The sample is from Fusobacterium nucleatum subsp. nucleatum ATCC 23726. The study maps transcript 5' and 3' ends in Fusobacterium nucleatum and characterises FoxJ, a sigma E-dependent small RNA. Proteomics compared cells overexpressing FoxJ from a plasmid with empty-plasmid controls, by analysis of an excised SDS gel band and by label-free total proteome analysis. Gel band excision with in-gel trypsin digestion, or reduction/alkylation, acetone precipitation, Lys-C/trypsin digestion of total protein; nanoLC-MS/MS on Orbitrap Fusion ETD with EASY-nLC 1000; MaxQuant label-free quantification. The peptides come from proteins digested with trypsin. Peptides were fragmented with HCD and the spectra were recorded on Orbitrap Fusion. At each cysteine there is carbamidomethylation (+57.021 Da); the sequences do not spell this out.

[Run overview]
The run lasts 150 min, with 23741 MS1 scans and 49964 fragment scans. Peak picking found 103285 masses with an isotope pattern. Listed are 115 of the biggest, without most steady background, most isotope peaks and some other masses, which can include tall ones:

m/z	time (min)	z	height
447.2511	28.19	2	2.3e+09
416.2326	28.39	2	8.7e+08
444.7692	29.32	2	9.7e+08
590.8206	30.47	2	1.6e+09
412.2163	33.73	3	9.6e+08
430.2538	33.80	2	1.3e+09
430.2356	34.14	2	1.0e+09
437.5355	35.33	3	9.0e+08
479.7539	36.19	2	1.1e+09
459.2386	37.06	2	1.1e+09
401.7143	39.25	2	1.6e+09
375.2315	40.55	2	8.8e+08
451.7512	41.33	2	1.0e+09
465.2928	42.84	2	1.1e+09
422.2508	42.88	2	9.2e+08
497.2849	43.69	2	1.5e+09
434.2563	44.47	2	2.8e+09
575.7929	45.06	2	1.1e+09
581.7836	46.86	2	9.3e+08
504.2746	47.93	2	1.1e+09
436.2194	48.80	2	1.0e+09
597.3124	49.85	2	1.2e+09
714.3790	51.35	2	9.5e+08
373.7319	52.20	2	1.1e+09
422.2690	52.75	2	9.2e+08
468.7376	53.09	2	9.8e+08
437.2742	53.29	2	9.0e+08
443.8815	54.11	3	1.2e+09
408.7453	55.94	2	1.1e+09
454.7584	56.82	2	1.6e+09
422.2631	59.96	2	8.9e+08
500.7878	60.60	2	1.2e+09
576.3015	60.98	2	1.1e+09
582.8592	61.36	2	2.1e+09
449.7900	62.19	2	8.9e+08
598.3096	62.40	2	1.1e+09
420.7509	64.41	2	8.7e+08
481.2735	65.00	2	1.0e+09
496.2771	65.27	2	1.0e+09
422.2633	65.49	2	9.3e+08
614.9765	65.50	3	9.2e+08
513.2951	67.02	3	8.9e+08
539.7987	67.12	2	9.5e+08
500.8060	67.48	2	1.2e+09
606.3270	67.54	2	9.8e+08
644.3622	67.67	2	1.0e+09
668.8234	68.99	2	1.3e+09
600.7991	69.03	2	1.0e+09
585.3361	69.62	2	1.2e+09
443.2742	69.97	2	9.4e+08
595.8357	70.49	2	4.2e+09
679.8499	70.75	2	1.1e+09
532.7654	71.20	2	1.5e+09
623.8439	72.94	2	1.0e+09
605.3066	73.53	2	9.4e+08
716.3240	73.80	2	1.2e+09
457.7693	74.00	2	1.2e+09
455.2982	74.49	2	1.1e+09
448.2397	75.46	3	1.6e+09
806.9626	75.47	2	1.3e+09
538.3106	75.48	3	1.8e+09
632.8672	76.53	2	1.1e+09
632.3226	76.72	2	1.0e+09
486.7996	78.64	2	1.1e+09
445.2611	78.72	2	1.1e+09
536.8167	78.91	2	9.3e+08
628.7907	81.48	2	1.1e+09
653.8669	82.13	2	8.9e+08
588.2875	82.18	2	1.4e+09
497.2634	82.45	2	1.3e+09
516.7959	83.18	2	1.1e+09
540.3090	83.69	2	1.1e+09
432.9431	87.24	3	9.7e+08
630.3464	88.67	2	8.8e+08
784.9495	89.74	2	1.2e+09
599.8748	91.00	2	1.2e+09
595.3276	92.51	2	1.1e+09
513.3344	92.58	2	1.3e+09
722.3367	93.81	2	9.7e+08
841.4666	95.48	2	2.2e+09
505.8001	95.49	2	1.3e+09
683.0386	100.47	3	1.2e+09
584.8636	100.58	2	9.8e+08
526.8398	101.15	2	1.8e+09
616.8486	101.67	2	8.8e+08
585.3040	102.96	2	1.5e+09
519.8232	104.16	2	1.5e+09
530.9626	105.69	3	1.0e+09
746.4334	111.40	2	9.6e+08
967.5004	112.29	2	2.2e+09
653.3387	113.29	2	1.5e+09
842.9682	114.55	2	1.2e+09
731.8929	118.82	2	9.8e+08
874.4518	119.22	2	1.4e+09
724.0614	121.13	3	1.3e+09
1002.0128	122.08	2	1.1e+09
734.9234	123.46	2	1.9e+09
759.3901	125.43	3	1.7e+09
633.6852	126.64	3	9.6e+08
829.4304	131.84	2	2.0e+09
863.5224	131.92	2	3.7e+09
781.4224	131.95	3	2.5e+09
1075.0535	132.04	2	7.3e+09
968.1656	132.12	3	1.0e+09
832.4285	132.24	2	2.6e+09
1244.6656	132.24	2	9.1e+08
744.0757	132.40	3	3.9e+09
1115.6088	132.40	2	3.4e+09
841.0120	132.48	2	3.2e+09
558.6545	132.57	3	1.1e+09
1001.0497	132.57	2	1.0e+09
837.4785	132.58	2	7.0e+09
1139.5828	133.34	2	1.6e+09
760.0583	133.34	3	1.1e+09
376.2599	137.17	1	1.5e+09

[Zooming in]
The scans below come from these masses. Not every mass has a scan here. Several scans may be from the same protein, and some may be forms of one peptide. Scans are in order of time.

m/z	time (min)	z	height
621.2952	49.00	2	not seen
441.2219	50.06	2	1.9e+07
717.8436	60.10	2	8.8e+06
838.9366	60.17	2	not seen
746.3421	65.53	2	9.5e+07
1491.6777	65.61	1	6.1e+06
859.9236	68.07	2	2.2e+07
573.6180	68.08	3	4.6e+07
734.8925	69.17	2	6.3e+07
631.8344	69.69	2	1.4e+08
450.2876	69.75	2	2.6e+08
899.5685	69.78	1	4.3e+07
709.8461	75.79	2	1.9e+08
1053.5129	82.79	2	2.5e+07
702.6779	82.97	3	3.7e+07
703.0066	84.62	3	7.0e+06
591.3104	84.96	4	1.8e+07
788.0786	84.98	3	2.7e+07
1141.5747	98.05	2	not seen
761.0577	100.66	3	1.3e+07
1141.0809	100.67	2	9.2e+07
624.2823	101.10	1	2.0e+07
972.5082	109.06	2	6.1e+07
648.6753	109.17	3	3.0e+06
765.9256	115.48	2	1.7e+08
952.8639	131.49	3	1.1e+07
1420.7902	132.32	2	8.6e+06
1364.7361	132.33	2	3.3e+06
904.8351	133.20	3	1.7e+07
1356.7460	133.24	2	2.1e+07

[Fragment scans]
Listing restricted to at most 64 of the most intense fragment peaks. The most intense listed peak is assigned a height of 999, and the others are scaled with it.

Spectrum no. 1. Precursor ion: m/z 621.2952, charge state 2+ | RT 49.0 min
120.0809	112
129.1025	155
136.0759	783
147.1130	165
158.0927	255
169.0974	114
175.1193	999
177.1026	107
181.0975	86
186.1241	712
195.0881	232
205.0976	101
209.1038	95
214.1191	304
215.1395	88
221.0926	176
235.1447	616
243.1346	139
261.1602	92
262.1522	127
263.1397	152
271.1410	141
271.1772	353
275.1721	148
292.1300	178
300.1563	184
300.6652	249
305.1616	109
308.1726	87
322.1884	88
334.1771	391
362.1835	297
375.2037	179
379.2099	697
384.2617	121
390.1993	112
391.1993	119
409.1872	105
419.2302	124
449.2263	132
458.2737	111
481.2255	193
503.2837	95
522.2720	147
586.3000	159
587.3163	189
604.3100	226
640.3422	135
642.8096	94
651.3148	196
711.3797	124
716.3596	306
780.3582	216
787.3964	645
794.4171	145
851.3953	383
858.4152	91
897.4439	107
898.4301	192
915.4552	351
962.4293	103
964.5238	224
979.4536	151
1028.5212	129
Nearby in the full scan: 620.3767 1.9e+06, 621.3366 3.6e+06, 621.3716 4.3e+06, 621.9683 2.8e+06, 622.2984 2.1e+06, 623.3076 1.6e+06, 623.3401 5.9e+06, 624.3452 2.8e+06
Shortlist: {"VYQAEELM(ox)SR": "99%"}
From: Inosine-5'-monophosphate dehydrogenase (guaB, D5RBF8)
Fragment ions: 175.1193 [y1], 262.1522 [y2], 409.1872 [y3], 522.2720 [y4], 651.3148 [y5], 780.3582 [y6], 851.3953 [y7], 979.4536 [y8], 263.1397 [b2], 391.1993 [b3], 158.0927 [y1-NH3], 458.2737 [y4-CH4SO], 587.3163 [y5-CH4SO], 716.3596 [y6-CH4SO], 787.3964 [y7-CH4SO], 915.4552 [y8-CH4SO], 481.2255 [y8-H2O++], 962.4293 [b8-H2O], 235.1447 [a2], 136.0759 [imm. Y]

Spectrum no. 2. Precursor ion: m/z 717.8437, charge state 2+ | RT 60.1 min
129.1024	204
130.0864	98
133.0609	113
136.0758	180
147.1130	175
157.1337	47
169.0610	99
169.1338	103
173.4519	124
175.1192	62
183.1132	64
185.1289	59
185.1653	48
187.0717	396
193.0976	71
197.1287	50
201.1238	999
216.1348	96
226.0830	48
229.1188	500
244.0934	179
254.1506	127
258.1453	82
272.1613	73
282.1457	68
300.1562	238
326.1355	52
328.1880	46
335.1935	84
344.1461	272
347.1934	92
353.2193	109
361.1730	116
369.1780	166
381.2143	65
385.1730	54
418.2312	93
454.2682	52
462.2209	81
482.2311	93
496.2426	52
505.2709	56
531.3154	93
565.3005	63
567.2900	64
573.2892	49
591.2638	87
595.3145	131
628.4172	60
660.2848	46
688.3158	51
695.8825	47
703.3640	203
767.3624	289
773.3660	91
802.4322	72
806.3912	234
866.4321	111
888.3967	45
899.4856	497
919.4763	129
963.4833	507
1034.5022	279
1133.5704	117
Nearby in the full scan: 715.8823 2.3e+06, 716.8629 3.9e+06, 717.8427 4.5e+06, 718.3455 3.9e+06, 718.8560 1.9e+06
Shortlist: {"DLDQPVGDIM(ox)TSK": "99%"}
From: Inosine-5'-monophosphate dehydrogenase (guaB, D5RBF8)
Fragment ions: 147.1130 [y1], 335.1935 [y3], 482.2311 [y4], 595.3145 [y5], 767.3624 [y7], 866.4321 [y8], 963.4833 [y9], 229.1188 [b2], 344.1461 [b3], 129.1024 [y1-H2O], 130.0864 [y1-NH3], 216.1348 [y2-H2O], 418.2312 [y4-CH4SO], 531.3154 [y5-CH4SO], 703.3640 [y7-CH4SO], 802.4322 [y8-CH4SO], 899.4856 [y9-CH4SO], 326.1355 [b3-H2O], 201.1238 [a2], 254.1506 [internal-PVG], 369.1780 [internal-PVGD]
Probably co-isolated: EGLVDLSKEDAEK (2+, m/z 716.86): 187.0717 [b2], 300.1562 [b3], 347.1934 [y3], 462.2209 [y4], 591.2638 [y5], 806.3912 [y7], 919.4763 [y8], 1034.5022 [y9], 1133.5704 [y10]

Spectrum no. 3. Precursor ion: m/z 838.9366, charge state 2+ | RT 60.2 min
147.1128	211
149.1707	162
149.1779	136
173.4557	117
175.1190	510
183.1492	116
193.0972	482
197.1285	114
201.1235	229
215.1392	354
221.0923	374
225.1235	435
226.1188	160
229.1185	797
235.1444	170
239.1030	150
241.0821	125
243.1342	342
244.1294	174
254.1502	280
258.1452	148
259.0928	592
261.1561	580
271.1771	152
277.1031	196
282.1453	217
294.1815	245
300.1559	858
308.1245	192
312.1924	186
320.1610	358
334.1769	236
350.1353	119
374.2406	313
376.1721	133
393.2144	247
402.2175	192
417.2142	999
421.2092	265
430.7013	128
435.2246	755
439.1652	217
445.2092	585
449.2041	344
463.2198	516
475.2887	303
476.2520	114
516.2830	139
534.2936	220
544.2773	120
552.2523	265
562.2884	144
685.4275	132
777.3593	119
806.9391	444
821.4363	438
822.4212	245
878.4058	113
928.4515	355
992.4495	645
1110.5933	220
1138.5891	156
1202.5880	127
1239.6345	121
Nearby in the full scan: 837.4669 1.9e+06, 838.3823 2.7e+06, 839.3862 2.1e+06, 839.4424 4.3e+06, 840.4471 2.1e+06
Shortlist: {"RSESGM(ox)ITNPITLNK": "99%"}
From: Inosine-5'-monophosphate dehydrogenase (guaB, D5RBF8)
Fragment ions: 147.1128 [y1], 261.1561 [y2], 374.2406 [y3], 475.2887 [y4], 685.4275 [y6], 777.3593 [b7], 878.4058 [b8], 992.4495 [b9], 1202.5880 [b11], 244.1294 [y2-NH3], 430.7013 [b8-H2O++], 928.4515 [b9-CH4SO], 1138.5891 [b11-CH4SO], 1239.6345 [b12-CH4SO], 806.9391 [p-CH4SO++]

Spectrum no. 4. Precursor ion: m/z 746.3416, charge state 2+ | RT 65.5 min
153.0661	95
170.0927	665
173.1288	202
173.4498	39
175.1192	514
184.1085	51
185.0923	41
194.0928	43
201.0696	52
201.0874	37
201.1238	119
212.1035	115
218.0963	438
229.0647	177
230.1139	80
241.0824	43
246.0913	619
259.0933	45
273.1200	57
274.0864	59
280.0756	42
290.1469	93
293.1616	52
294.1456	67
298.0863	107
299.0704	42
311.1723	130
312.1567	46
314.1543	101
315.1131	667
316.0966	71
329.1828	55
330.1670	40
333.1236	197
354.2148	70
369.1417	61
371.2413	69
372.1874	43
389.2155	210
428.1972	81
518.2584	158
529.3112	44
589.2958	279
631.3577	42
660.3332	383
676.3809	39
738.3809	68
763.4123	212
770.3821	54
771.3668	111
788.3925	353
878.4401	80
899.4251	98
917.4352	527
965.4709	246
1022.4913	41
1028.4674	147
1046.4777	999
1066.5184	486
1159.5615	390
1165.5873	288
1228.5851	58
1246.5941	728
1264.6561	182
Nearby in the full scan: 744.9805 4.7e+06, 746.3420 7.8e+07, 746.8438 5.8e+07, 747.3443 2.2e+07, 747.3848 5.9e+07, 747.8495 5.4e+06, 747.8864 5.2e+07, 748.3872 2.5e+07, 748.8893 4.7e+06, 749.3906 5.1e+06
Shortlist: {"NMSIEEQAAEVDR": "99%"}
From: Inosine-5'-monophosphate dehydrogenase (guaB, D5RBF8)
Fragment ions: 175.1192 [y1], 290.1469 [y2], 389.2155 [y3], 518.2584 [y4], 589.2958 [y5], 660.3332 [y6], 788.3925 [y7], 917.4352 [y8], 1046.4777 [y9], 1159.5615 [y10], 1246.5941 [y11], 246.0913 [b2], 333.1236 [b3], 273.1200 [y2-NH3], 372.1874 [y3-NH3], 770.3821 [y7-H2O], 771.3668 [y7-NH3], 899.4251 [y8-H2O], 1028.4674 [y9-H2O], 1228.5851 [y11-H2O], 229.0647 [b2-NH3], 315.1131 [b3-H2O], 316.0966 [b3-NH3], 428.1972 [b4-H2O], 218.0963 [a2], 173.1288 [internal-SI-CO], 201.0874 [internal-AE], 201.1238 [internal-SI], 241.0824 [internal-EE-H2O], 259.0933 [internal-EE], 312.1567 [internal-SIE-H2O], 330.1670 [internal-SIE]

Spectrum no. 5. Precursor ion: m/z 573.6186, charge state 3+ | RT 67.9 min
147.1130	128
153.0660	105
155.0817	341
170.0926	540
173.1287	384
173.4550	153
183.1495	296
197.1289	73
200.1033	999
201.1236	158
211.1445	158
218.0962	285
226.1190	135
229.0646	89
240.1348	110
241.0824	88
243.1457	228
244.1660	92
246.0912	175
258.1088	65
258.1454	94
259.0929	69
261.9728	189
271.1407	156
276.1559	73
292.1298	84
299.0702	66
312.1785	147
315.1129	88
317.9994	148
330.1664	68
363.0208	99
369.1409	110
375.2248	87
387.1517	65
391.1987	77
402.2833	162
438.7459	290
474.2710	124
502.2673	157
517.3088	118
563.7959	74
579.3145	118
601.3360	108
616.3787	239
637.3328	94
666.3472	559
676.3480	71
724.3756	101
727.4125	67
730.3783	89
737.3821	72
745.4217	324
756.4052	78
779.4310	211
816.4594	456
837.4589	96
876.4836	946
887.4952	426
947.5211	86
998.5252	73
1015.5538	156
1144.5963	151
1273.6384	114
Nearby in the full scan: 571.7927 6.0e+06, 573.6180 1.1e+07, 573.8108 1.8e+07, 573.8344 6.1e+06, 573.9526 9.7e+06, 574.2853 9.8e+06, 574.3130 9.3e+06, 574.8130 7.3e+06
Compared with scan 4, this peptide measures about 227.17 Da heavier. Shared peaks include scan 4's b2. Shifted by that mass: that scan's y1 to 402.2833 (y3 here), y2 to 517.3088 (y4 here), y3 to 616.3787 (y5 here), y4 to 745.4217 (y6 here), y5 to 816.4594 (y7 here).
Shortlist: {"NMSIEEQAAEVDRVK": "99%"}
From: Inosine-5'-monophosphate dehydrogenase (guaB, D5RBF8)
Fragment ions: 147.1130 [y1], 402.2833 [y3], 517.3088 [y4], 616.3787 [y5], 745.4217 [y6], 816.4594 [y7], 887.4952 [y8], 1015.5538 [y9], 1144.5963 [y10], 1273.6384 [y11], 737.3821 [y13++], 246.0912 [b2], 727.4125 [y6-H2O], 998.5252 [y9-NH3], 563.7959 [y10-H2O++], 229.0646 [b2-NH3], 315.1129 [b3-H2O], 218.0962 [a2], 330.1664 [internal-SIE], 369.1409 [internal-EEQ-H2O], 387.1517 [internal-EEQ]
Probably co-isolated: AGAAPISGFVEK (2+, m/z 573.81): 200.1033 [b3], 271.1407 [b4], 276.1559 [y2], 375.2248 [y3], 579.3145 [y5], 666.3472 [y6], 779.4310 [y7], 876.4836 [y8], 947.5211 [y9]

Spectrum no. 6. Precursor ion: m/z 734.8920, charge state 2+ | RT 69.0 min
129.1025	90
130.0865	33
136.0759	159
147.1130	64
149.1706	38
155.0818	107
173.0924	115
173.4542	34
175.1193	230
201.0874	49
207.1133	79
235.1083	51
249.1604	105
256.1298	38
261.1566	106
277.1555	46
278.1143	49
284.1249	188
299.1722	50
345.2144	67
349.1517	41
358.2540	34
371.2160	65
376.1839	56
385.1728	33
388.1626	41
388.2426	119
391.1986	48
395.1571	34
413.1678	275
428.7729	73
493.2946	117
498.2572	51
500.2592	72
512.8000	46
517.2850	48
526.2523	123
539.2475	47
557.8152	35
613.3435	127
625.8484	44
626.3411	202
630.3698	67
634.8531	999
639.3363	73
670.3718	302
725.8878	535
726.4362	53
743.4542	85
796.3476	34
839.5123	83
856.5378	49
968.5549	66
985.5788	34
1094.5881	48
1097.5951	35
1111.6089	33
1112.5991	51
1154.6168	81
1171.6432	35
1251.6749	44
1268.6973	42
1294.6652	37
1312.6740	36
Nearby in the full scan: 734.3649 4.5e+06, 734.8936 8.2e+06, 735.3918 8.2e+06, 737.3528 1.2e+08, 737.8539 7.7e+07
Shortlist: {"EAPGEEIILEGRR": "99%"}
From: Inosine-5'-monophosphate dehydrogenase (guaB, D5RBF8)
Fragment ions: 175.1193 [y1], 388.2426 [y3], 517.2850 [y4], 630.3698 [y5], 743.4542 [y6], 856.5378 [y7], 428.7729 [y7++], 985.5788 [y8], 493.2946 [y8++], 557.8152 [y9++], 1171.6432 [y10], 1268.6973 [y11], 634.8531 [y11++], 670.3718 [y12++], 201.0874 [b2], 1294.6652 [b12], 371.2160 [y3-NH3], 500.2592 [y4-NH3], 613.3435 [y5-NH3], 839.5123 [y7-NH3], 968.5549 [y8-NH3], 1097.5951 [y9-NH3], 1154.6168 [y10-NH3], 1251.6749 [y11-NH3], 625.8484 [y11-H2O++], 626.3411 [y11-NH3++], 173.0924 [a2], 725.8878 [p-H2O++], 155.0818 [internal-PG], 284.1249 [internal-PGE], 413.1678 [internal-PGEE], 526.2523 [internal-PGEEI], 639.3363 [internal-PGEEII]

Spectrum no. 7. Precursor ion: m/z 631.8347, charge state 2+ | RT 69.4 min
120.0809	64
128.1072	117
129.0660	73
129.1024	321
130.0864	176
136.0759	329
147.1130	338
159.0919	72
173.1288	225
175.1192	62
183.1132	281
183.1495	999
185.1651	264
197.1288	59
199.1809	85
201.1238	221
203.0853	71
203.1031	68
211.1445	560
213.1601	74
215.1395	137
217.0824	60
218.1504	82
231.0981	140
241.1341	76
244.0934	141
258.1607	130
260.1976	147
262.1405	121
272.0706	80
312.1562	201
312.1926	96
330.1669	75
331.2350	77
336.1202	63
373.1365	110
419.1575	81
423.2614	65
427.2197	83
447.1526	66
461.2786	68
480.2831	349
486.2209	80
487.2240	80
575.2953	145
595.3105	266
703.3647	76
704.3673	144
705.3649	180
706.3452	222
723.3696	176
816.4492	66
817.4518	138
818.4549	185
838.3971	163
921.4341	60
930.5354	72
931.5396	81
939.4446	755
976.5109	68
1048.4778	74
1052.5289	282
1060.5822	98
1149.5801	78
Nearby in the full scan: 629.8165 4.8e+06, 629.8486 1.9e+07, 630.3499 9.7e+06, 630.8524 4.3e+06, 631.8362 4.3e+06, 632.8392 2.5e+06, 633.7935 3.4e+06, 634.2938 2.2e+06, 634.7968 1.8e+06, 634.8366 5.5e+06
Shortlist: {"LPITDQN(deam)GYLK": "99%"}
From: Inosine-5'-monophosphate dehydrogenase (guaB, D5RBF8)
Fragment ions: 147.1130 [y1], 260.1976 [y2], 423.2614 [y3], 480.2831 [y4], 595.3105 [y5], 723.3696 [y6], 838.3971 [y7], 939.4446 [y8], 1052.5289 [y9], 1149.5801 [y10], 575.2953 [y10++], 211.1445 [b2], 129.1024 [y1-H2O], 130.0864 [y1-NH3], 706.3452 [y6-NH3], 921.4341 [y8-H2O], 183.1495 [a2], 197.1288 [internal-IT-H2O], 215.1395 [internal-IT], 217.0824 [internal-TD], 244.0934 [internal-DQ], 312.1562 [internal-ITD-H2O], 312.1926 [internal-PIT], 330.1669 [internal-ITD], 336.1202 [internal-N(deam)GY], 427.2197 [internal-PITD], 136.0759 [imm. Y]

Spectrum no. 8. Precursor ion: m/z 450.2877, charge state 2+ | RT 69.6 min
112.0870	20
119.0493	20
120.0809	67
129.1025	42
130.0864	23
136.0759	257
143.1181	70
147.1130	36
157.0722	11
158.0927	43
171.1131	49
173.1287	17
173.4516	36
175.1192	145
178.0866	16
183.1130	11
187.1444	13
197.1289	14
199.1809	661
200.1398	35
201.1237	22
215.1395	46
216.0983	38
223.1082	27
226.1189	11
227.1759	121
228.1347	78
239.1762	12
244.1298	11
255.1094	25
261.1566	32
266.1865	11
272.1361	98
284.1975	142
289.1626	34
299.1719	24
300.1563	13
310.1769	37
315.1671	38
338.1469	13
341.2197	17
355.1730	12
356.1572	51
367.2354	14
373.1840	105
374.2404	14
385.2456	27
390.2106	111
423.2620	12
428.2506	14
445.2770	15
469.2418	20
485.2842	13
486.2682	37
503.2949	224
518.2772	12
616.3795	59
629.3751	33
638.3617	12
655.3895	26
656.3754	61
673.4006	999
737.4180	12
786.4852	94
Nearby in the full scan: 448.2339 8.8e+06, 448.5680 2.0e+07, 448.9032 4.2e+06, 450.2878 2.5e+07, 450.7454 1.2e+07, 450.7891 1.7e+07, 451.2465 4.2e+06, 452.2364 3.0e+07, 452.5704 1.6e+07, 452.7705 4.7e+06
Shortlist: {"LIGIITNR": "99%"}
From: Inosine-5'-monophosphate dehydrogenase (guaB, D5RBF8)
Fragment ions: 175.1192 [y1], 289.1626 [y2], 390.2106 [y3], 503.2949 [y4], 616.3795 [y5], 673.4006 [y6], 786.4852 [y7], 227.1759 [b2], 284.1975 [b3], 158.0927 [y1-NH3], 272.1361 [y2-NH3], 373.1840 [y3-NH3], 485.2842 [y4-H2O], 486.2682 [y4-NH3], 655.3895 [y6-H2O], 656.3754 [y6-NH3], 266.1865 [b3-H2O], 199.1809 [a2], 143.1181 [internal-IG-CO], 171.1131 [internal-IG], 187.1444 [internal-IT-CO], 197.1289 [internal-IT-H2O], 215.1395 [internal-IT], 216.0983 [internal-TN], 385.2456 [internal-GIIT], 112.0870 [imm. R-NH3]

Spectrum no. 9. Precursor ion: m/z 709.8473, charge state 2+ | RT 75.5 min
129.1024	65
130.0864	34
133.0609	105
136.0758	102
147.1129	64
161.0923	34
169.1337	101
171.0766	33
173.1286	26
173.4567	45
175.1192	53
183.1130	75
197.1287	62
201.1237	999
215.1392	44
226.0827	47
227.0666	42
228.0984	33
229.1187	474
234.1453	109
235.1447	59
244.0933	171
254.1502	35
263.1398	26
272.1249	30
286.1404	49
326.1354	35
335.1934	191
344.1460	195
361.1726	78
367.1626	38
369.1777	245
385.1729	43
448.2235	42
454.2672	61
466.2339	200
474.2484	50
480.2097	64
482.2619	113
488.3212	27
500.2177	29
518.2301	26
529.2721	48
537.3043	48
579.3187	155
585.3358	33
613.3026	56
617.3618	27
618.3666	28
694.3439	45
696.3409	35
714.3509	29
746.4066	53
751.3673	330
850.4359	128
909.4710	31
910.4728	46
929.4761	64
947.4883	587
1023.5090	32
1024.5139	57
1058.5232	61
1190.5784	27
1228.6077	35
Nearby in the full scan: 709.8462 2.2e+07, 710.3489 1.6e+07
Compared with scan 2, this peptide measures about 15.99 Da lighter. Shared peaks include scan 2's b2, b3, y1 and y3. Shifted by that mass: scan 2's y4 to 466.2339, y5 to 579.3187, y7 to 751.3673, y8 to 850.4359, y9 to 947.4883.
Shortlist: {"DLDQPVGDIMTSK": "99%"}
From: Inosine-5'-monophosphate dehydrogenase (guaB, D5RBF8)
Fragment ions: 147.1129 [y1], 234.1453 [y2], 335.1934 [y3], 466.2339 [y4], 579.3187 [y5], 694.3439 [y6], 751.3673 [y7], 850.4359 [y8], 947.4883 [y9], 474.2484 [y9++], 1190.5784 [y11], 229.1187 [b2], 344.1460 [b3], 129.1024 [y1-H2O], 130.0864 [y1-NH3], 448.2235 [y4-H2O], 929.4761 [y9-H2O], 1058.5232 [y10-NH3], 529.2721 [y10-H2O++], 326.1354 [b3-H2O], 201.1237 [a2], 169.1337 [internal-PV-CO], 197.1287 [internal-PV], 244.0933 [internal-DQ], 254.1502 [internal-PVG], 272.1249 [internal-VGD], 286.1404 [internal-GDI], 369.1777 [internal-PVGD], 482.2619 [internal-PVGDI], 613.3026 [internal-PVGDIM]

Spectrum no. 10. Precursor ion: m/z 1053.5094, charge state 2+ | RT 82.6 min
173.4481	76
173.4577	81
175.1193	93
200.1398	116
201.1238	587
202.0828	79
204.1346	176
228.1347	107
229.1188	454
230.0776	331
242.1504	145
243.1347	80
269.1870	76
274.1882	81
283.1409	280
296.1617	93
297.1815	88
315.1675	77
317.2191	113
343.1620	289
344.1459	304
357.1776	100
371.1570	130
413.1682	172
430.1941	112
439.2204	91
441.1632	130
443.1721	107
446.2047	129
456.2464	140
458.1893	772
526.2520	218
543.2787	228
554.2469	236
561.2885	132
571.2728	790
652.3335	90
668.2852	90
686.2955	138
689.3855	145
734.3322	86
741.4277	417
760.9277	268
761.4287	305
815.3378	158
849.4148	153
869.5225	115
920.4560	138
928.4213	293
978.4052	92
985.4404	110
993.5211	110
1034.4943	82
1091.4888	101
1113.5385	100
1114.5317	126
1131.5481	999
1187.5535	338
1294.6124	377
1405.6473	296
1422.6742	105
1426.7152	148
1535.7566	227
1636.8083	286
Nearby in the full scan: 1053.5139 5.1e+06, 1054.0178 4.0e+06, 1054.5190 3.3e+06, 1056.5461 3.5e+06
Shortlist: {"DIDNIIQYPNACKDELGK": "99%"}
From: Inosine-5'-monophosphate dehydrogenase (guaB, D5RBF8)
Fragment ions: 204.1346 [y2], 317.2191 [y3], 561.2885 [y5], 689.3855 [y6], 849.4148 [y7], 920.4560 [y8], 1034.4943 [y9], 1131.5481 [y10], 1294.6124 [y11], 1422.6742 [y12], 1535.7566 [y13], 229.1188 [b2], 344.1459 [b3], 458.1893 [b4], 571.2728 [b5], 543.2787 [y5-H2O], 1113.5385 [y10-H2O], 1114.5317 [y10-NH3], 1405.6473 [y12-NH3], 441.1632 [b4-NH3], 554.2469 [b5-NH3], 201.1238 [a2], 430.1941 [a4], 200.1398 [internal-NI-CO], 202.0828 [internal-DN-CO], 228.1347 [internal-NI], 230.0776 [internal-DN], 242.1504 [internal-IQ], 243.1347 [internal-EL], 283.1409 [internal-PNA], 343.1620 [internal-IDN], 443.1721 [internal-PNAC], 446.2047 [internal-YPNA], 456.2464 [internal-IDNI], 686.2955 [internal-PNACKD]

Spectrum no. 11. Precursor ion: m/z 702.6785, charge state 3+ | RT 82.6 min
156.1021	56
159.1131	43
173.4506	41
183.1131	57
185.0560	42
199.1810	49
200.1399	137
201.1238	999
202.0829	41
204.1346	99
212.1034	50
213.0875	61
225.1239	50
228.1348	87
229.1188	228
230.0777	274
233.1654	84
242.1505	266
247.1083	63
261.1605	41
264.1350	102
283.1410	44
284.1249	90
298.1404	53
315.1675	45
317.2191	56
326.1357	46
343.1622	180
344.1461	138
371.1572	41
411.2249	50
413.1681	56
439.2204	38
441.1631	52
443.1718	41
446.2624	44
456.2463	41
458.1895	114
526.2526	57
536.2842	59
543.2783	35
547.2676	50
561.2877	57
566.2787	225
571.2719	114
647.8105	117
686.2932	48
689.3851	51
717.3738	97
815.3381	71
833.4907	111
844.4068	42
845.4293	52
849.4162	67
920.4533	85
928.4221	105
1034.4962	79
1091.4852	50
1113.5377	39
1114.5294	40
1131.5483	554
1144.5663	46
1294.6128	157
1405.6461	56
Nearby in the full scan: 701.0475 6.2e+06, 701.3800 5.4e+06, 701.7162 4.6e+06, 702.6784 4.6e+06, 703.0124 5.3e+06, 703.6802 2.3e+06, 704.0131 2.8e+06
Same neutral mass as scan 10, in a different charge state and at about the same time. Recurring here: scan 10's y3, y5, y6, y7, y8, y9, y10 and y11.
Shortlist: {"DIDNIIQYPNACKDELGK": "99%"}
From: Inosine-5'-monophosphate dehydrogenase (guaB, D5RBF8)
Fragment ions: 204.1346 [y2], 317.2191 [y3], 159.1131 [y3++], 446.2624 [y4], 561.2877 [y5], 689.3851 [y6], 849.4162 [y7], 920.4533 [y8], 1034.4962 [y9], 1131.5483 [y10], 566.2787 [y10++], 1294.6128 [y11], 647.8105 [y11++], 229.1188 [b2], 344.1461 [b3], 458.1895 [b4], 571.2719 [b5], 543.2783 [y5-H2O], 1113.5377 [y10-H2O], 1114.5294 [y10-NH3], 1405.6461 [y12-NH3], 326.1357 [b3-H2O], 441.1631 [b4-NH3], 201.1238 [a2], 200.1399 [internal-NI-CO], 202.0829 [internal-DN-CO], 212.1034 [internal-PN], 228.1348 [internal-NI], 230.0777 [internal-DN], 242.1505 [internal-IQ], 283.1410 [internal-PNA], 343.1622 [internal-IDN], 443.1718 [internal-PNAC], 456.2463 [internal-IDNI], 686.2932 [internal-PNACKD]

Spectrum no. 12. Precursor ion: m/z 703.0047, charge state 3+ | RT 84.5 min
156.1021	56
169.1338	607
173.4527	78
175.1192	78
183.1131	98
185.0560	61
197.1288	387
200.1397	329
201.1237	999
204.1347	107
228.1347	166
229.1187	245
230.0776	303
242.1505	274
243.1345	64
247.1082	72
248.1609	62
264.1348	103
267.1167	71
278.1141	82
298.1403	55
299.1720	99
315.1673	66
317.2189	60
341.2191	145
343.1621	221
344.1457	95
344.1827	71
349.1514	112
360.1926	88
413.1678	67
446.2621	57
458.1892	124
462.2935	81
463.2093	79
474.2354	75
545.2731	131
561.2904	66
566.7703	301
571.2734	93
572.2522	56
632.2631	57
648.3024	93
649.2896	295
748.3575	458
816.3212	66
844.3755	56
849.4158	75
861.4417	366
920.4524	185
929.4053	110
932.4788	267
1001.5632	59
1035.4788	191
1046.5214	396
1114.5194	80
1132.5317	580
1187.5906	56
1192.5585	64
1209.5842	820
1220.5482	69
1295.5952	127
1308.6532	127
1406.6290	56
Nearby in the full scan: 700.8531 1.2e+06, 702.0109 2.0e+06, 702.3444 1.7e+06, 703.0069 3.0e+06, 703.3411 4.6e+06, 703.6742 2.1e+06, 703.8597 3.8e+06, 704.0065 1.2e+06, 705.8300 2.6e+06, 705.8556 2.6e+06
Against scan 11, this peptide measures about 0.98 Da heavier. Shared peaks include that scan's b4, b5, y2, y3, y4, y5, y7 and y8. Shifted by that mass, divided by the ion's charge: that scan's y9 to 1035.4788, y10 to 1132.5317, y10++ to 566.7703, y11 to 1295.5952, y11++ to 648.3024.
Shortlist: {"DIDNIIQYPN(deam)ACKDELGK": "99%"}
From: Inosine-5'-monophosphate dehydrogenase (guaB, D5RBF8)
Fragment ions: 204.1347 [y2], 317.2189 [y3], 446.2621 [y4], 561.2904 [y5], 849.4158 [y7], 920.4524 [y8], 1035.4788 [y9], 1132.5317 [y10], 566.7703 [y10++], 1295.5952 [y11], 648.3024 [y11++], 229.1187 [b2], 344.1457 [b3], 458.1892 [b4], 571.2734 [b5], 1114.5194 [y10-H2O], 1406.6290 [y12-NH3], 201.1237 [a2], 341.2191 [internal-NII], 343.1621 [internal-IDN], 572.2522 [internal-PN(deam)ACK]

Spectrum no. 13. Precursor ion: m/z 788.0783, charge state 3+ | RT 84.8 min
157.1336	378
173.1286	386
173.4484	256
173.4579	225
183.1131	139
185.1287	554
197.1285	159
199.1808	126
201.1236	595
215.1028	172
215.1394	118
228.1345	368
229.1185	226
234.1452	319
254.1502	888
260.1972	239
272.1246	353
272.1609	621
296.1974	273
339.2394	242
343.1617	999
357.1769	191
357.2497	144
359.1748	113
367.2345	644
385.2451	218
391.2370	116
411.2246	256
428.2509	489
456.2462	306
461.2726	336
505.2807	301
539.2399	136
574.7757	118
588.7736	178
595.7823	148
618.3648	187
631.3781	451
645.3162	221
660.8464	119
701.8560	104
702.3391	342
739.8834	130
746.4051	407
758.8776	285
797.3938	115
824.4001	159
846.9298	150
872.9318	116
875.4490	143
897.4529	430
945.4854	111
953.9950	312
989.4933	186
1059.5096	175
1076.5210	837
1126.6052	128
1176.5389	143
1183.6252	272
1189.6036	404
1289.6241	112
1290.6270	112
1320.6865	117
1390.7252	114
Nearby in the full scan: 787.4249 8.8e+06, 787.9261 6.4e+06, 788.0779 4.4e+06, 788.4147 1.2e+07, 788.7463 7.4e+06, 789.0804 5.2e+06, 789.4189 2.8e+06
Shortlist: {"AGVDIITVDSAHGHSQGVINMIK": "99%"}
From: Inosine-5'-monophosphate dehydrogenase (guaB, D5RBF8)
Fragment ions: 260.1972 [y2], 391.2370 [y3], 505.2807 [y4], 618.3648 [y5], 1126.6052 [y10], 1183.6252 [y11], 1320.6865 [y12], 660.8464 [y12++], 739.8834 [y14++], 797.3938 [y15++], 846.9298 [y16++], 897.4529 [y17++], 953.9950 [y18++], 228.1345 [b3], 343.1617 [b4], 456.2462 [b5], 872.9318 [b18++], 945.4854 [y18-NH3++], 428.2509 [a5], 272.1246 [internal-GVD], 359.1748 [internal-INM]

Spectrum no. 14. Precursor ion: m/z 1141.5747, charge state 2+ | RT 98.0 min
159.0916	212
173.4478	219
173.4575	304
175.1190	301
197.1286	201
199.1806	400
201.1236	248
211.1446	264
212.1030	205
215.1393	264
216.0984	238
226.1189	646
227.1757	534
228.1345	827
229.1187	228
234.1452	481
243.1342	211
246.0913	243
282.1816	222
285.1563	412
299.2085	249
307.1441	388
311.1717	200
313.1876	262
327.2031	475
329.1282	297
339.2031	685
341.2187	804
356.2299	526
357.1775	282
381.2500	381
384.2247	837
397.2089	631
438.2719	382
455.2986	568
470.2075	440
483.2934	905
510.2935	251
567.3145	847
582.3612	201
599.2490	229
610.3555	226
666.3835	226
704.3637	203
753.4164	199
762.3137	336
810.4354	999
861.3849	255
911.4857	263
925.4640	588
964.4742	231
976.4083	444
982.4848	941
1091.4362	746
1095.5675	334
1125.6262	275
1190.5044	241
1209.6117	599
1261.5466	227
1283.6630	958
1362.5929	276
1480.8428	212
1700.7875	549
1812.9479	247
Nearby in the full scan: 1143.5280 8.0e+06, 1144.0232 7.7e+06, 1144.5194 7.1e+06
Shortlist: {"VVAGVGVPQLTAVN(deam)DVYEYCK": "99%"}
From: Inosine-5'-monophosphate dehydrogenase (guaB, D5RBF8)
Fragment ions: 307.1441 [y2], 470.2075 [y3], 599.2490 [y4], 762.3137 [y5], 861.3849 [y6], 976.4083 [y7], 1091.4362 [y8], 1190.5044 [y9], 1261.5466 [y10], 1362.5929 [y11], 1700.7875 [y14], 327.2031 [b4], 483.2934 [b6], 582.3612 [b7], 1812.9479 [b18], 299.2085 [a4], 455.2986 [a6], 228.1345 [internal-VAG], 285.1563 [internal-AGVG], 313.1876 [internal-GVGV], 339.2031 [internal-PQL], 438.2719 [internal-VPQL], 610.3555 [internal-PQLTAV]

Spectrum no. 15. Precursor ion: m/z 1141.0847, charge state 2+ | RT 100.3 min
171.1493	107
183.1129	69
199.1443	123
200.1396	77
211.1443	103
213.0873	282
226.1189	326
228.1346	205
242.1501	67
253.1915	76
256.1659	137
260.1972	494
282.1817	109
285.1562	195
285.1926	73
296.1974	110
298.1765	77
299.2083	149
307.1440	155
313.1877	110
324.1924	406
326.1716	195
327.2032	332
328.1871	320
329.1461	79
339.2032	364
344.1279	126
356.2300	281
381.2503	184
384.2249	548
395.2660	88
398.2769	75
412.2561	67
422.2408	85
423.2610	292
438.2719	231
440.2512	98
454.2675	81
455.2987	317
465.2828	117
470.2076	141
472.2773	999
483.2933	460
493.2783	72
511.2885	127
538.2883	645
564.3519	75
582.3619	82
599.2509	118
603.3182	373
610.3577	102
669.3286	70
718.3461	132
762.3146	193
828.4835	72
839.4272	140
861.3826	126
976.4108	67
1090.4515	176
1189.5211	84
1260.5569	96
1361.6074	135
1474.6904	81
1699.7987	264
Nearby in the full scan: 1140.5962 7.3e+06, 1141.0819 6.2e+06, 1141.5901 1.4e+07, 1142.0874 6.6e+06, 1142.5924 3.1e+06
Against scan 14, this peptide measures about 0.98 Da lighter. The peaks in common include scan 14's b6, b7, y2, y3, y4, y5, y6 and y7. Moved by the same mass: scan 14's y8 to 1090.4515, y9 to 1189.5211, y10 to 1260.5569, y11 to 1361.6074, y14 to 1699.7987.
Shortlist: {"VVAGVGVPQLTAVNDVYEYCK": "98%"}
From: Inosine-5'-monophosphate dehydrogenase (guaB, D5RBF8)
Fragment ions: 307.1440 [y2], 470.2076 [y3], 599.2509 [y4], 762.3146 [y5], 861.3826 [y6], 976.4108 [y7], 1090.4515 [y8], 1189.5211 [y9], 1260.5569 [y10], 1361.6074 [y11], 1474.6904 [y12], 1699.7987 [y14], 199.1443 [b2], 327.2032 [b4], 483.2933 [b6], 582.3619 [b7], 465.2828 [b6-H2O], 564.3519 [b7-H2O], 171.1493 [a2], 299.2083 [a4], 455.2987 [a6], 228.1346 [internal-VAG], 256.1659 [internal-VGV], 285.1562 [internal-AVN], 313.1877 [internal-GVGV], 329.1461 [internal-VND], 339.2032 [internal-PQL], 438.2719 [internal-VPQL], 440.2512 [internal-PQLT], 511.2885 [internal-PQLTA], 610.3577 [internal-PQLTAV]

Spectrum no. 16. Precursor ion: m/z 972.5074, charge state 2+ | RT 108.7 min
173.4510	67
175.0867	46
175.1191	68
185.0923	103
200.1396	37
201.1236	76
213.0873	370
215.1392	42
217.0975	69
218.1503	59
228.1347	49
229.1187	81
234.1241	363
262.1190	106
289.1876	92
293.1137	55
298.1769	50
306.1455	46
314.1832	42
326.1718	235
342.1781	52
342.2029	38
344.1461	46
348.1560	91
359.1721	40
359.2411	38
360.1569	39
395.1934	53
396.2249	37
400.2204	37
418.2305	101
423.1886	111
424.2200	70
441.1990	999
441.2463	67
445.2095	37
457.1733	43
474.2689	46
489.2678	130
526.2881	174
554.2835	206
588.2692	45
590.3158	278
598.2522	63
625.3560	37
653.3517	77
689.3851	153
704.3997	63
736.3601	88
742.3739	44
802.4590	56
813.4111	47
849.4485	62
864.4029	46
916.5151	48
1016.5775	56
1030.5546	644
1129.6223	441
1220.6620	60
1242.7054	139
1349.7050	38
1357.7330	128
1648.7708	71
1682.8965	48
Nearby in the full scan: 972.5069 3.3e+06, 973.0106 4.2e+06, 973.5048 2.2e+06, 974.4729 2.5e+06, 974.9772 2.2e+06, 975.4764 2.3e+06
Shortlist: {"NFPDLDIVGGNIVTAEAAK": "99%"}
From: Inosine-5'-monophosphate dehydrogenase (guaB, D5RBF8)
Fragment ions: 218.1503 [y2], 289.1876 [y3], 418.2305 [y4], 489.2678 [y5], 590.3158 [y6], 689.3851 [y7], 916.5151 [y9], 1030.5546 [y11], 1129.6223 [y12], 1242.7054 [y13], 1357.7330 [y14], 1682.8965 [y17], 262.1190 [b2], 359.1721 [b3], 200.1396 [y2-H2O], 201.1236 [y2-NH3], 400.2204 [y4-H2O], 457.1733 [b4-NH3], 234.1241 [a2], 185.0923 [internal-PD-CO], 213.0873 [internal-PD], 228.1347 [internal-NI], 229.1187 [internal-DL], 326.1718 [internal-PDL], 342.1781 [internal-GGNI], 342.2029 [internal-LDI], 344.1461 [internal-DLD], 360.1569 [internal-FPD], 441.1990 [internal-PDLD], 554.2835 [internal-PDLDI], 653.3517 [internal-PDLDIV]

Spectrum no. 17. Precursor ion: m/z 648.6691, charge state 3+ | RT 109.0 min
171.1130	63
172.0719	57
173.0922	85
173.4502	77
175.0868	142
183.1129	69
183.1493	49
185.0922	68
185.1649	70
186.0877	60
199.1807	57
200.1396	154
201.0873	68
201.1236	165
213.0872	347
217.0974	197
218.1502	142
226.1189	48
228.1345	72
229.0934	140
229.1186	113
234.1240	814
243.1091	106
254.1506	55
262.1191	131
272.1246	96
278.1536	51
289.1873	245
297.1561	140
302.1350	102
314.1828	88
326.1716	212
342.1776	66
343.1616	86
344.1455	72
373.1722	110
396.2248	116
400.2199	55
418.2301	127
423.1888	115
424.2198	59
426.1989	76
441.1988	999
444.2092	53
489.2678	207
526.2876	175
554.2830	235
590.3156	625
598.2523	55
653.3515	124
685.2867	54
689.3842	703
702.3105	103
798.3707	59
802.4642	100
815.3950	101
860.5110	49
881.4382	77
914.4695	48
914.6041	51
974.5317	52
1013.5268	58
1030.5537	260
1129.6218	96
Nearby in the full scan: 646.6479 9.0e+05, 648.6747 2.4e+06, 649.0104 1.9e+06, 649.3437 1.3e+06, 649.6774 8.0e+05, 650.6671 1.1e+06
Same neutral mass as scan 16, at another charge and at about the same time. The peaks in common include that scan's y2, y3, y4, y5, y6, y7, y11 and y12.
Shortlist: {"NFPDLDIVGGNIVTAEAAK": "85%"}
From: Inosine-5'-monophosphate dehydrogenase (guaB, D5RBF8)
Fragment ions: 218.1502 [y2], 289.1873 [y3], 418.2301 [y4], 489.2678 [y5], 590.3156 [y6], 689.3842 [y7], 802.4642 [y8], 1030.5537 [y11], 1129.6218 [y12], 262.1191 [b2], 702.3105 [b6], 815.3950 [b7], 914.4695 [b8], 200.1396 [y2-H2O], 201.1236 [y2-NH3], 400.2199 [y4-H2O], 1013.5268 [y11-NH3], 685.2867 [b6-NH3], 798.3707 [b7-NH3], 234.1240 [a2], 172.0719 [internal-GN], 173.0922 [internal-TA], 185.0922 [internal-PD-CO], 201.0873 [internal-AE], 213.0872 [internal-PD], 228.1345 [internal-NI], 229.0934 [internal-GGN], 229.1186 [internal-DL], 272.1246 [internal-AEA], 302.1350 [internal-TAE], 326.1716 [internal-PDL], 342.1776 [internal-GGNI], 343.1616 [internal-AEAA], 344.1455 [internal-DLD], 373.1722 [internal-TAEA], 441.1988 [internal-PDLD], 554.2830 [internal-PDLDI], 653.3515 [internal-PDLDIV]

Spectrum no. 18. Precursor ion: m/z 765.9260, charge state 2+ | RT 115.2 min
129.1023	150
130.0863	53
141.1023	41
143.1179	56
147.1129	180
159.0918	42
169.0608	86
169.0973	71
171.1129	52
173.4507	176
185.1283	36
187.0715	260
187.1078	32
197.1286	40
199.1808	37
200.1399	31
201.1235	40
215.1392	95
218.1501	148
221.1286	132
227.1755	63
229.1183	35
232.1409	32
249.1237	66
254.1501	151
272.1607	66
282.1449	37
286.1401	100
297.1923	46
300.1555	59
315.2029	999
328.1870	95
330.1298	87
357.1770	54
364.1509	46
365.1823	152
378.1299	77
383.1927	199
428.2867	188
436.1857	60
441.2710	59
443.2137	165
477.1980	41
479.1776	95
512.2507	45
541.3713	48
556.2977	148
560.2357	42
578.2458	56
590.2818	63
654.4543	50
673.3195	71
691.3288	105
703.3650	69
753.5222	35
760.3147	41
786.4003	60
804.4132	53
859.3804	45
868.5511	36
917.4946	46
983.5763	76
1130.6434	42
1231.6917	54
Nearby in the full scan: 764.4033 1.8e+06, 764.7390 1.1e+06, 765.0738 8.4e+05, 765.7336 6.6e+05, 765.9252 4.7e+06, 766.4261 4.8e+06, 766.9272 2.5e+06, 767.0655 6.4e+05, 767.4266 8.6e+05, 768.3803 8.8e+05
Shortlist: {"EGITFDDVLLIPAK": "99%"}
From: Inosine-5'-monophosphate dehydrogenase (guaB, D5RBF8)
Fragment ions: 147.1129 [y1], 218.1501 [y2], 315.2029 [y3], 428.2867 [y4], 541.3713 [y5], 654.4543 [y6], 753.5222 [y7], 868.5511 [y8], 983.5763 [y9], 1130.6434 [y10], 1231.6917 [y11], 187.0715 [b2], 300.1555 [b3], 129.1023 [y1-H2O], 130.0863 [y1-NH3], 200.1399 [y2-H2O], 201.1235 [y2-NH3], 297.1923 [y3-H2O], 169.0608 [b2-H2O], 282.1449 [b3-H2O], 383.1927 [b4-H2O], 760.3147 [b7-H2O], 859.3804 [b8-H2O], 272.1607 [a3], 141.1023 [internal-PA-CO], 143.1179 [internal-GI-CO], 169.0973 [internal-PA], 171.1129 [internal-GI], 197.1286 [internal-IT-H2O], 199.1808 [internal-LL-CO], 215.1392 [internal-IT], 221.1286 [internal-TF-CO], 227.1755 [internal-LL], 249.1237 [internal-TF], 328.1870 [internal-DVL], 330.1298 [internal-DDV], 364.1509 [internal-TFD], 378.1299 [internal-FDD], 441.2710 [internal-DVLL], 443.2137 [internal-DDVL], 477.1980 [internal-FDDV], 479.1776 [internal-TFDD]

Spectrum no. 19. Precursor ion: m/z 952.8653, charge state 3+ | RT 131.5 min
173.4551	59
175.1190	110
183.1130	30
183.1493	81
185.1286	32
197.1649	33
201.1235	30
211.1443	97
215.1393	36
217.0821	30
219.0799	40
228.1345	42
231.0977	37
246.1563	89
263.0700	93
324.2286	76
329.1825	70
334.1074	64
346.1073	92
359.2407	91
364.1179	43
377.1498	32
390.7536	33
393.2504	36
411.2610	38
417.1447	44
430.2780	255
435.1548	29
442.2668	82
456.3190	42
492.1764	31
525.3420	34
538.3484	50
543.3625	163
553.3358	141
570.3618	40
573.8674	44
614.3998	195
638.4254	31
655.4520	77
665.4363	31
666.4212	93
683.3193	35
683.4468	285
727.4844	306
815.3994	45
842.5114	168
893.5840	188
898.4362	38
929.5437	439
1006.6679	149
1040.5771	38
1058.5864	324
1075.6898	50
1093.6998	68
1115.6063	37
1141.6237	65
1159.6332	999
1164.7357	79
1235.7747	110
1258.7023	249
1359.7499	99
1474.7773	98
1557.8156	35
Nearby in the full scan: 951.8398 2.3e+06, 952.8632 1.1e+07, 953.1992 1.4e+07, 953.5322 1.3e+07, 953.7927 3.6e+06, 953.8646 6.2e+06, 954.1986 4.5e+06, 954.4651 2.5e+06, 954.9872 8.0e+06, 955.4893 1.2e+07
Shortlist: {"KITLNLPILSAAM(ox)DTVTESDLAIALAR": "99%"}
From: Inosine-5'-monophosphate dehydrogenase (guaB, D5RBF8)
Fragment ions: 175.1190 [y1], 246.1563 [y2], 359.2407 [y3], 430.2780 [y4], 543.3625 [y5], 614.3998 [y6], 727.4844 [y7], 842.5114 [y8], 929.5437 [y9], 1058.5864 [y10], 1159.6332 [y11], 1258.7023 [y12], 1359.7499 [y13], 1474.7773 [y14], 456.3190 [b4], 570.3618 [b5], 683.4468 [b6], 390.7536 [b7++], 893.5840 [b8], 1006.6679 [b9], 1093.6998 [b10], 1164.7357 [b11], 1235.7747 [b12], 1040.5771 [y10-H2O], 1141.6237 [y11-H2O], 1557.8156 [y15-CH4SO], 553.3358 [b5-NH3], 665.4363 [b6-H2O], 666.4212 [b6-NH3], 1075.6898 [b10-H2O], 538.3484 [b10-H2O++], 573.8674 [b11-H2O++], 655.4520 [a6], 183.1130 [internal-LS-H2O], 183.1493 [internal-LP-CO], 185.1286 [internal-LA], 201.1235 [internal-LS], 211.1443 [internal-LP], 215.1393 [internal-IT], 217.0821 [internal-DT], 219.0799 [internal-AM(ox)], 228.1345 [internal-LN], 231.0977 [internal-TE], 263.0700 [internal-M(ox)D], 324.2286 [internal-LPI], 329.1825 [internal-TLN], 334.1074 [internal-AM(ox)D], 346.1073 [internal-M(ox)DT-H2O], 364.1179 [internal-M(ox)DT], 377.1498 [internal-SAAM(ox)], 411.2610 [internal-PILS], 435.1548 [internal-AM(ox)DT], 442.2668 [internal-ITLN]

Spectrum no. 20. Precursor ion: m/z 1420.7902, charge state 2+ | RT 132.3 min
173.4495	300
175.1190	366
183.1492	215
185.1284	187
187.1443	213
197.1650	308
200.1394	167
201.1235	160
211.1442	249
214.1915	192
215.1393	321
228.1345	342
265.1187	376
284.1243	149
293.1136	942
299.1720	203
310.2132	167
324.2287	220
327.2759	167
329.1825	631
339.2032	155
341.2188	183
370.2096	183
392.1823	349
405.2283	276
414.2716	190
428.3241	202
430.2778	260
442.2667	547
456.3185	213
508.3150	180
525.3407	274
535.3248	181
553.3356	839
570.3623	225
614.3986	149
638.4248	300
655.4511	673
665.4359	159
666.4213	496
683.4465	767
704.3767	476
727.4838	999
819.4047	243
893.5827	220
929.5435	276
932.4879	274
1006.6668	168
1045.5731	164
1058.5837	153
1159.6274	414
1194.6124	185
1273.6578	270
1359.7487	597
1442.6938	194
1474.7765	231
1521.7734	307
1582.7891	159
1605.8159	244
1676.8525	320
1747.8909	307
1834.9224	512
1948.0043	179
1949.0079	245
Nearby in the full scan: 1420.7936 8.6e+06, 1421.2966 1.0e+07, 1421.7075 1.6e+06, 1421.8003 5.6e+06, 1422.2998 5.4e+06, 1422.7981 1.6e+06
Against scan 19, this peptide measures about 16.01 Da lighter. Shared peaks include that scan's y4, y6, y7, y9, y10, y11, y13 and y14.
Shortlist: {"KITLNLPILSAAMDTVTESDLAIALAR": "99%"}
From: Inosine-5'-monophosphate dehydrogenase (guaB, D5RBF8)
Fragment ions: 175.1190 [y1], 430.2778 [y4], 614.3986 [y6], 727.4838 [y7], 929.5435 [y9], 1058.5837 [y10], 1159.6274 [y11], 1359.7487 [y13], 1474.7765 [y14], 1605.8159 [y15], 1676.8525 [y16], 1747.8909 [y17], 1834.9224 [y18], 1948.0043 [y19], 456.3185 [b4], 570.3623 [b5], 683.4465 [b6], 893.5827 [b8], 1006.6668 [b9], 553.3356 [b5-NH3], 665.4359 [b6-H2O], 666.4213 [b6-NH3], 214.1915 [a2], 428.3241 [a4], 655.4511 [a6], 183.1492 [internal-LP-CO], 185.1284 [internal-LA], 187.1443 [internal-IT-CO], 200.1394 [internal-LN-CO], 201.1235 [internal-LS], 211.1442 [internal-LP], 215.1393 [internal-IT], 228.1345 [internal-LN], 324.2287 [internal-LPI], 329.1825 [internal-TLN], 341.2188 [internal-LNL], 442.2667 [internal-ITLN], 1949.0079 [y19 isotope]

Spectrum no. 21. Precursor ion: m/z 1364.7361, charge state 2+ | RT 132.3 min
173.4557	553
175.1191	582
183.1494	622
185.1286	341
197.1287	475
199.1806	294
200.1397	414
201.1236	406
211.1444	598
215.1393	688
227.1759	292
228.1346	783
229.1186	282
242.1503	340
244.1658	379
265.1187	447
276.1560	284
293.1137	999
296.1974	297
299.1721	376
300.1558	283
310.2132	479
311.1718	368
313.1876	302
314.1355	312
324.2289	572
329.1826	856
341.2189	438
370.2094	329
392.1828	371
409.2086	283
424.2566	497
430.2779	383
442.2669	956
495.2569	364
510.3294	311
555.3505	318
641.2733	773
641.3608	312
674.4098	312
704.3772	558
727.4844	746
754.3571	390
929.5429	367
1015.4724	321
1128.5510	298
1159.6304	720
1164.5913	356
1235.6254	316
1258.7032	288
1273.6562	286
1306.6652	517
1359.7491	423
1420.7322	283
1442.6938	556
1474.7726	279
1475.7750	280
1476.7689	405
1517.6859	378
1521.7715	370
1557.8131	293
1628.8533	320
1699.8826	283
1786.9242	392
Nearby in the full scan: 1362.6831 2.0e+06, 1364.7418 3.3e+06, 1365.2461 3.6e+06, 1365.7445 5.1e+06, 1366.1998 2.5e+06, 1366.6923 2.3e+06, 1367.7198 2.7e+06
Relative to scan 19, the neutral mass is about 128.12 Da lighter. Shared peaks include that scan's y1, y4, y7, y9, y11, y12, y13 and y14.
Shortlist: {"ITLNLPILSAAM(ox)DTVTESDLAIALAR": "90%"}
From: Inosine-5'-monophosphate dehydrogenase (guaB, D5RBF8)
Fragment ions: 175.1191 [y1], 430.2779 [y4], 727.4844 [y7], 929.5429 [y9], 1159.6304 [y11], 1258.7032 [y12], 1359.7491 [y13], 1474.7726 [y14], 215.1393 [b2], 442.2669 [b4], 555.3505 [b5], 1557.8131 [y15-CH4SO], 1628.8533 [y16-CH4SO], 1699.8826 [y17-CH4SO], 1786.9242 [y18-CH4SO], 197.1287 [b2-H2O], 310.2132 [b3-H2O], 424.2566 [b4-H2O], 300.1558 [internal-DLA], 311.1718 [internal-TLN-H2O], 324.2289 [internal-LPI], 329.1826 [internal-TLN], 341.2189 [internal-LNL], 1475.7750 [y14 isotope], 1476.7689 [y14 2nd isotope]
Probably co-isolated: DGMTVHIGGFIACGTPESIITALIEK (2+, m/z 1365.70): 276.1560 [y2], 641.2733 [b6], 674.4098 [y6], 754.3571 [b7], 1015.4724 [b10], 1128.5510 [b11], 1517.6859 [b15]

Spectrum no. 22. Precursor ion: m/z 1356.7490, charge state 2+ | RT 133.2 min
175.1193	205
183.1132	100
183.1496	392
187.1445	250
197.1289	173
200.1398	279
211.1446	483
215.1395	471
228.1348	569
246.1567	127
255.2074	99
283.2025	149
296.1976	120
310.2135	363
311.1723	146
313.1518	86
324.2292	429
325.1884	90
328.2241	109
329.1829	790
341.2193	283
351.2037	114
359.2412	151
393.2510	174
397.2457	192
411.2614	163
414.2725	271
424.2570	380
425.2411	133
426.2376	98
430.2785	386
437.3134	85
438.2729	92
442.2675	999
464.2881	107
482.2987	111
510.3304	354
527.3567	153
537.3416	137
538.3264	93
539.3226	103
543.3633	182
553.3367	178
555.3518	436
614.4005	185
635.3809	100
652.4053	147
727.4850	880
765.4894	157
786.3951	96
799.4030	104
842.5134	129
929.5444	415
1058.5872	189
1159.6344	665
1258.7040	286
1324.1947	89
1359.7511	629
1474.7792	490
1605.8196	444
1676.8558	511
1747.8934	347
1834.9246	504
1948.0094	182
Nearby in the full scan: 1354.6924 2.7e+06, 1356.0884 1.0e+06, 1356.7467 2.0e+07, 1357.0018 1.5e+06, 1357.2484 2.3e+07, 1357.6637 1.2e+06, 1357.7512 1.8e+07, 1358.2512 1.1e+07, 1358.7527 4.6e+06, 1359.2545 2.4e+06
Compared with scan 21, the neutral mass is about 15.97 Da lighter. Shared peaks include that scan's y1, y4, y7, y9, y11, y12, y13 and y14.
Shortlist: {"ITLNLPILSAAMDTVTESDLAIALAR": "99%"}
From: Inosine-5'-monophosphate dehydrogenase (guaB, D5RBF8)
Fragment ions: 175.1193 [y1], 246.1567 [y2], 359.2412 [y3], 430.2785 [y4], 543.3633 [y5], 614.4005 [y6], 727.4850 [y7], 842.5134 [y8], 929.5444 [y9], 1058.5872 [y10], 1159.6344 [y11], 1258.7040 [y12], 1359.7511 [y13], 1474.7792 [y14], 1605.8196 [y15], 1676.8558 [y16], 1747.8934 [y17], 1834.9246 [y18], 1948.0094 [y19], 215.1395 [b2], 328.2241 [b3], 442.2675 [b4], 555.3518 [b5], 652.4053 [b6], 765.4894 [b7], 197.1289 [b2-H2O], 310.2135 [b3-H2O], 424.2570 [b4-H2O], 425.2411 [b4-NH3], 537.3416 [b5-H2O], 538.3264 [b5-NH3], 635.3809 [b6-NH3], 187.1445 [a2], 414.2725 [a4], 527.3567 [a5], 183.1496 [internal-LP-CO], 200.1398 [internal-LN-CO], 211.1446 [internal-LP], 228.1348 [internal-LN], 311.1723 [internal-TLN-H2O], 324.2292 [internal-LPI], 325.1884 [internal-NLP], 329.1829 [internal-TLN], 341.2193 [internal-LNL], 411.2614 [internal-PILS], 437.3134 [internal-LPIL], 438.2729 [internal-LNLP], 482.2987 [internal-PILSA], 553.3367 [internal-PILSAA]

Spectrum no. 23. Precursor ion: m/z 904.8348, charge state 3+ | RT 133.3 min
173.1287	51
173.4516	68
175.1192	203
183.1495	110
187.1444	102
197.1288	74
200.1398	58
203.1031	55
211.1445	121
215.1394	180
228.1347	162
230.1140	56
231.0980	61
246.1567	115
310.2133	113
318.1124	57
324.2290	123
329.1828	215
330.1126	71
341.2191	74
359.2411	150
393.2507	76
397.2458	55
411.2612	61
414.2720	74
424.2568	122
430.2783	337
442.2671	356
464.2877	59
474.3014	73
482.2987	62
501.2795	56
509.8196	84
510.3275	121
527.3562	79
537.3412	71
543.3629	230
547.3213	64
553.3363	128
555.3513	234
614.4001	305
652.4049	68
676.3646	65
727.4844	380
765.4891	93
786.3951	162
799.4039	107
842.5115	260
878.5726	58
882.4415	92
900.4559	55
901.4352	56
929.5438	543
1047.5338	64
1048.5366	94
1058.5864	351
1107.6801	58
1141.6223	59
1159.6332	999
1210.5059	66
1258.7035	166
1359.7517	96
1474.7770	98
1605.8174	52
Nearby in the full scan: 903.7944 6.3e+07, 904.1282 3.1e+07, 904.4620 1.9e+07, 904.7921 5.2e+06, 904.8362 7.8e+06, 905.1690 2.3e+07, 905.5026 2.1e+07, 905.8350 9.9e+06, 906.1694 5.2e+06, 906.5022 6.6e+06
Same neutral mass as scan 22, in a different charge state and at about the same time. The peaks in common include that scan's y8, y9, y10, y11, y12, y13, y14 and y15.
Shortlist: {"ITLNLPILSAAMDTVTESDLAIALAR": "99%"}
From: Inosine-5'-monophosphate dehydrogenase (guaB, D5RBF8)
Fragment ions: 175.1192 [y1], 246.1567 [y2], 359.2411 [y3], 430.2783 [y4], 543.3629 [y5], 614.4001 [y6], 727.4844 [y7], 842.5115 [y8], 929.5438 [y9], 1058.5864 [y10], 1159.6332 [y11], 1258.7035 [y12], 1359.7517 [y13], 1474.7770 [y14], 1605.8174 [y15], 215.1394 [b2], 442.2671 [b4], 555.3513 [b5], 652.4049 [b6], 765.4891 [b7], 878.5726 [b8], 1107.6801 [b11], 1141.6223 [y11-H2O], 197.1288 [b2-H2O], 310.2133 [b3-H2O], 424.2568 [b4-H2O], 537.3412 [b5-H2O], 187.1444 [a2], 414.2720 [a4], 527.3562 [a5], 183.1495 [internal-LP-CO], 200.1398 [internal-LN-CO], 203.1031 [internal-TE-CO], 211.1445 [internal-LP], 228.1347 [internal-LN], 230.1140 [internal-SAA], 231.0980 [internal-TE], 318.1124 [internal-AMD], 324.2290 [internal-LPI], 329.1828 [internal-TLN], 341.2191 [internal-LNL], 411.2612 [internal-PILS], 482.2987 [internal-PILSA], 553.3363 [internal-PILSAA]

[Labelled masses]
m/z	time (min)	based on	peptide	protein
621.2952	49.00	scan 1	VYQAEELM(ox)SR	guaB
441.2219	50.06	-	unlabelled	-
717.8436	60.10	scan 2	DLDQPVGDIM(ox)TSK	guaB
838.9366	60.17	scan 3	RSESGM(ox)ITNPITLNK	guaB
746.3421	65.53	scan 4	NMSIEEQAAEVDR	guaB
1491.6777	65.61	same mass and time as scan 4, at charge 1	NMSIEEQAAEVDR	guaB
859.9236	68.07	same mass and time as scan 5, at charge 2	NMSIEEQAAEVDRVK	guaB
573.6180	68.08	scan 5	NMSIEEQAAEVDRVK	guaB
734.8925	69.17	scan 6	EAPGEEIILEGRR	guaB
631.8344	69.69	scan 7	LPITDQN(deam)GYLK	guaB
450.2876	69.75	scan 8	LIGIITNR	guaB
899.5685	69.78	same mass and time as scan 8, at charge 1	LIGIITNR	guaB
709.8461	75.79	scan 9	DLDQPVGDIMTSK	guaB
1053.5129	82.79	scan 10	DIDNIIQYPNACKDELGK	guaB
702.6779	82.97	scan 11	DIDNIIQYPNACKDELGK	guaB
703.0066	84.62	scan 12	DIDNIIQYPN(deam)ACKDELGK	guaB
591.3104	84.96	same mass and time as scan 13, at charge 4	AGVDIITVDSAHGHSQGVINMIK	guaB
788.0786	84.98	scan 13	AGVDIITVDSAHGHSQGVINMIK	guaB
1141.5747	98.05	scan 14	VVAGVGVPQLTAVN(deam)DVYEYCK	guaB
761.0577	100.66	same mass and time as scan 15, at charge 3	VVAGVGVPQLTAVNDVYEYCK	guaB
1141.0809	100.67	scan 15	VVAGVGVPQLTAVNDVYEYCK	guaB
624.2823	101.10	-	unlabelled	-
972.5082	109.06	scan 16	NFPDLDIVGGNIVTAEAAK	guaB
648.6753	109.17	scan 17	NFPDLDIVGGNIVTAEAAK	guaB
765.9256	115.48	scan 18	EGITFDDVLLIPAK	guaB
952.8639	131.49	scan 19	KITLNLPILSAAM(ox)DTVTESDLAIALAR	guaB
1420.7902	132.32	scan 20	KITLNLPILSAAMDTVTESDLAIALAR	guaB
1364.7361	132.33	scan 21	ITLNLPILSAAM(ox)DTVTESDLAIALAR	guaB
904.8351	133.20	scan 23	ITLNLPILSAAMDTVTESDLAIALAR	guaB
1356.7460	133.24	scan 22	ITLNLPILSAAMDTVTESDLAIALAR	guaB

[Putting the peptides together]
- Scans 1, 2, 3, 4, 5, 6, 7, 8, 9, 10, 11, 12, 13, 14, 15, 16, 17, 18, 19, 20, 21, 22 and 23: 15 peptides of Inosine-5'-monophosphate dehydrogenase (guaB, D5RBF8). These scans cover residues 8-21, 38-64, 74-103, 107-116, 131-138, 145-157, 183-193, 200-217, 240-262, 267-285, 309-329 and 369-381 of its 487 residues.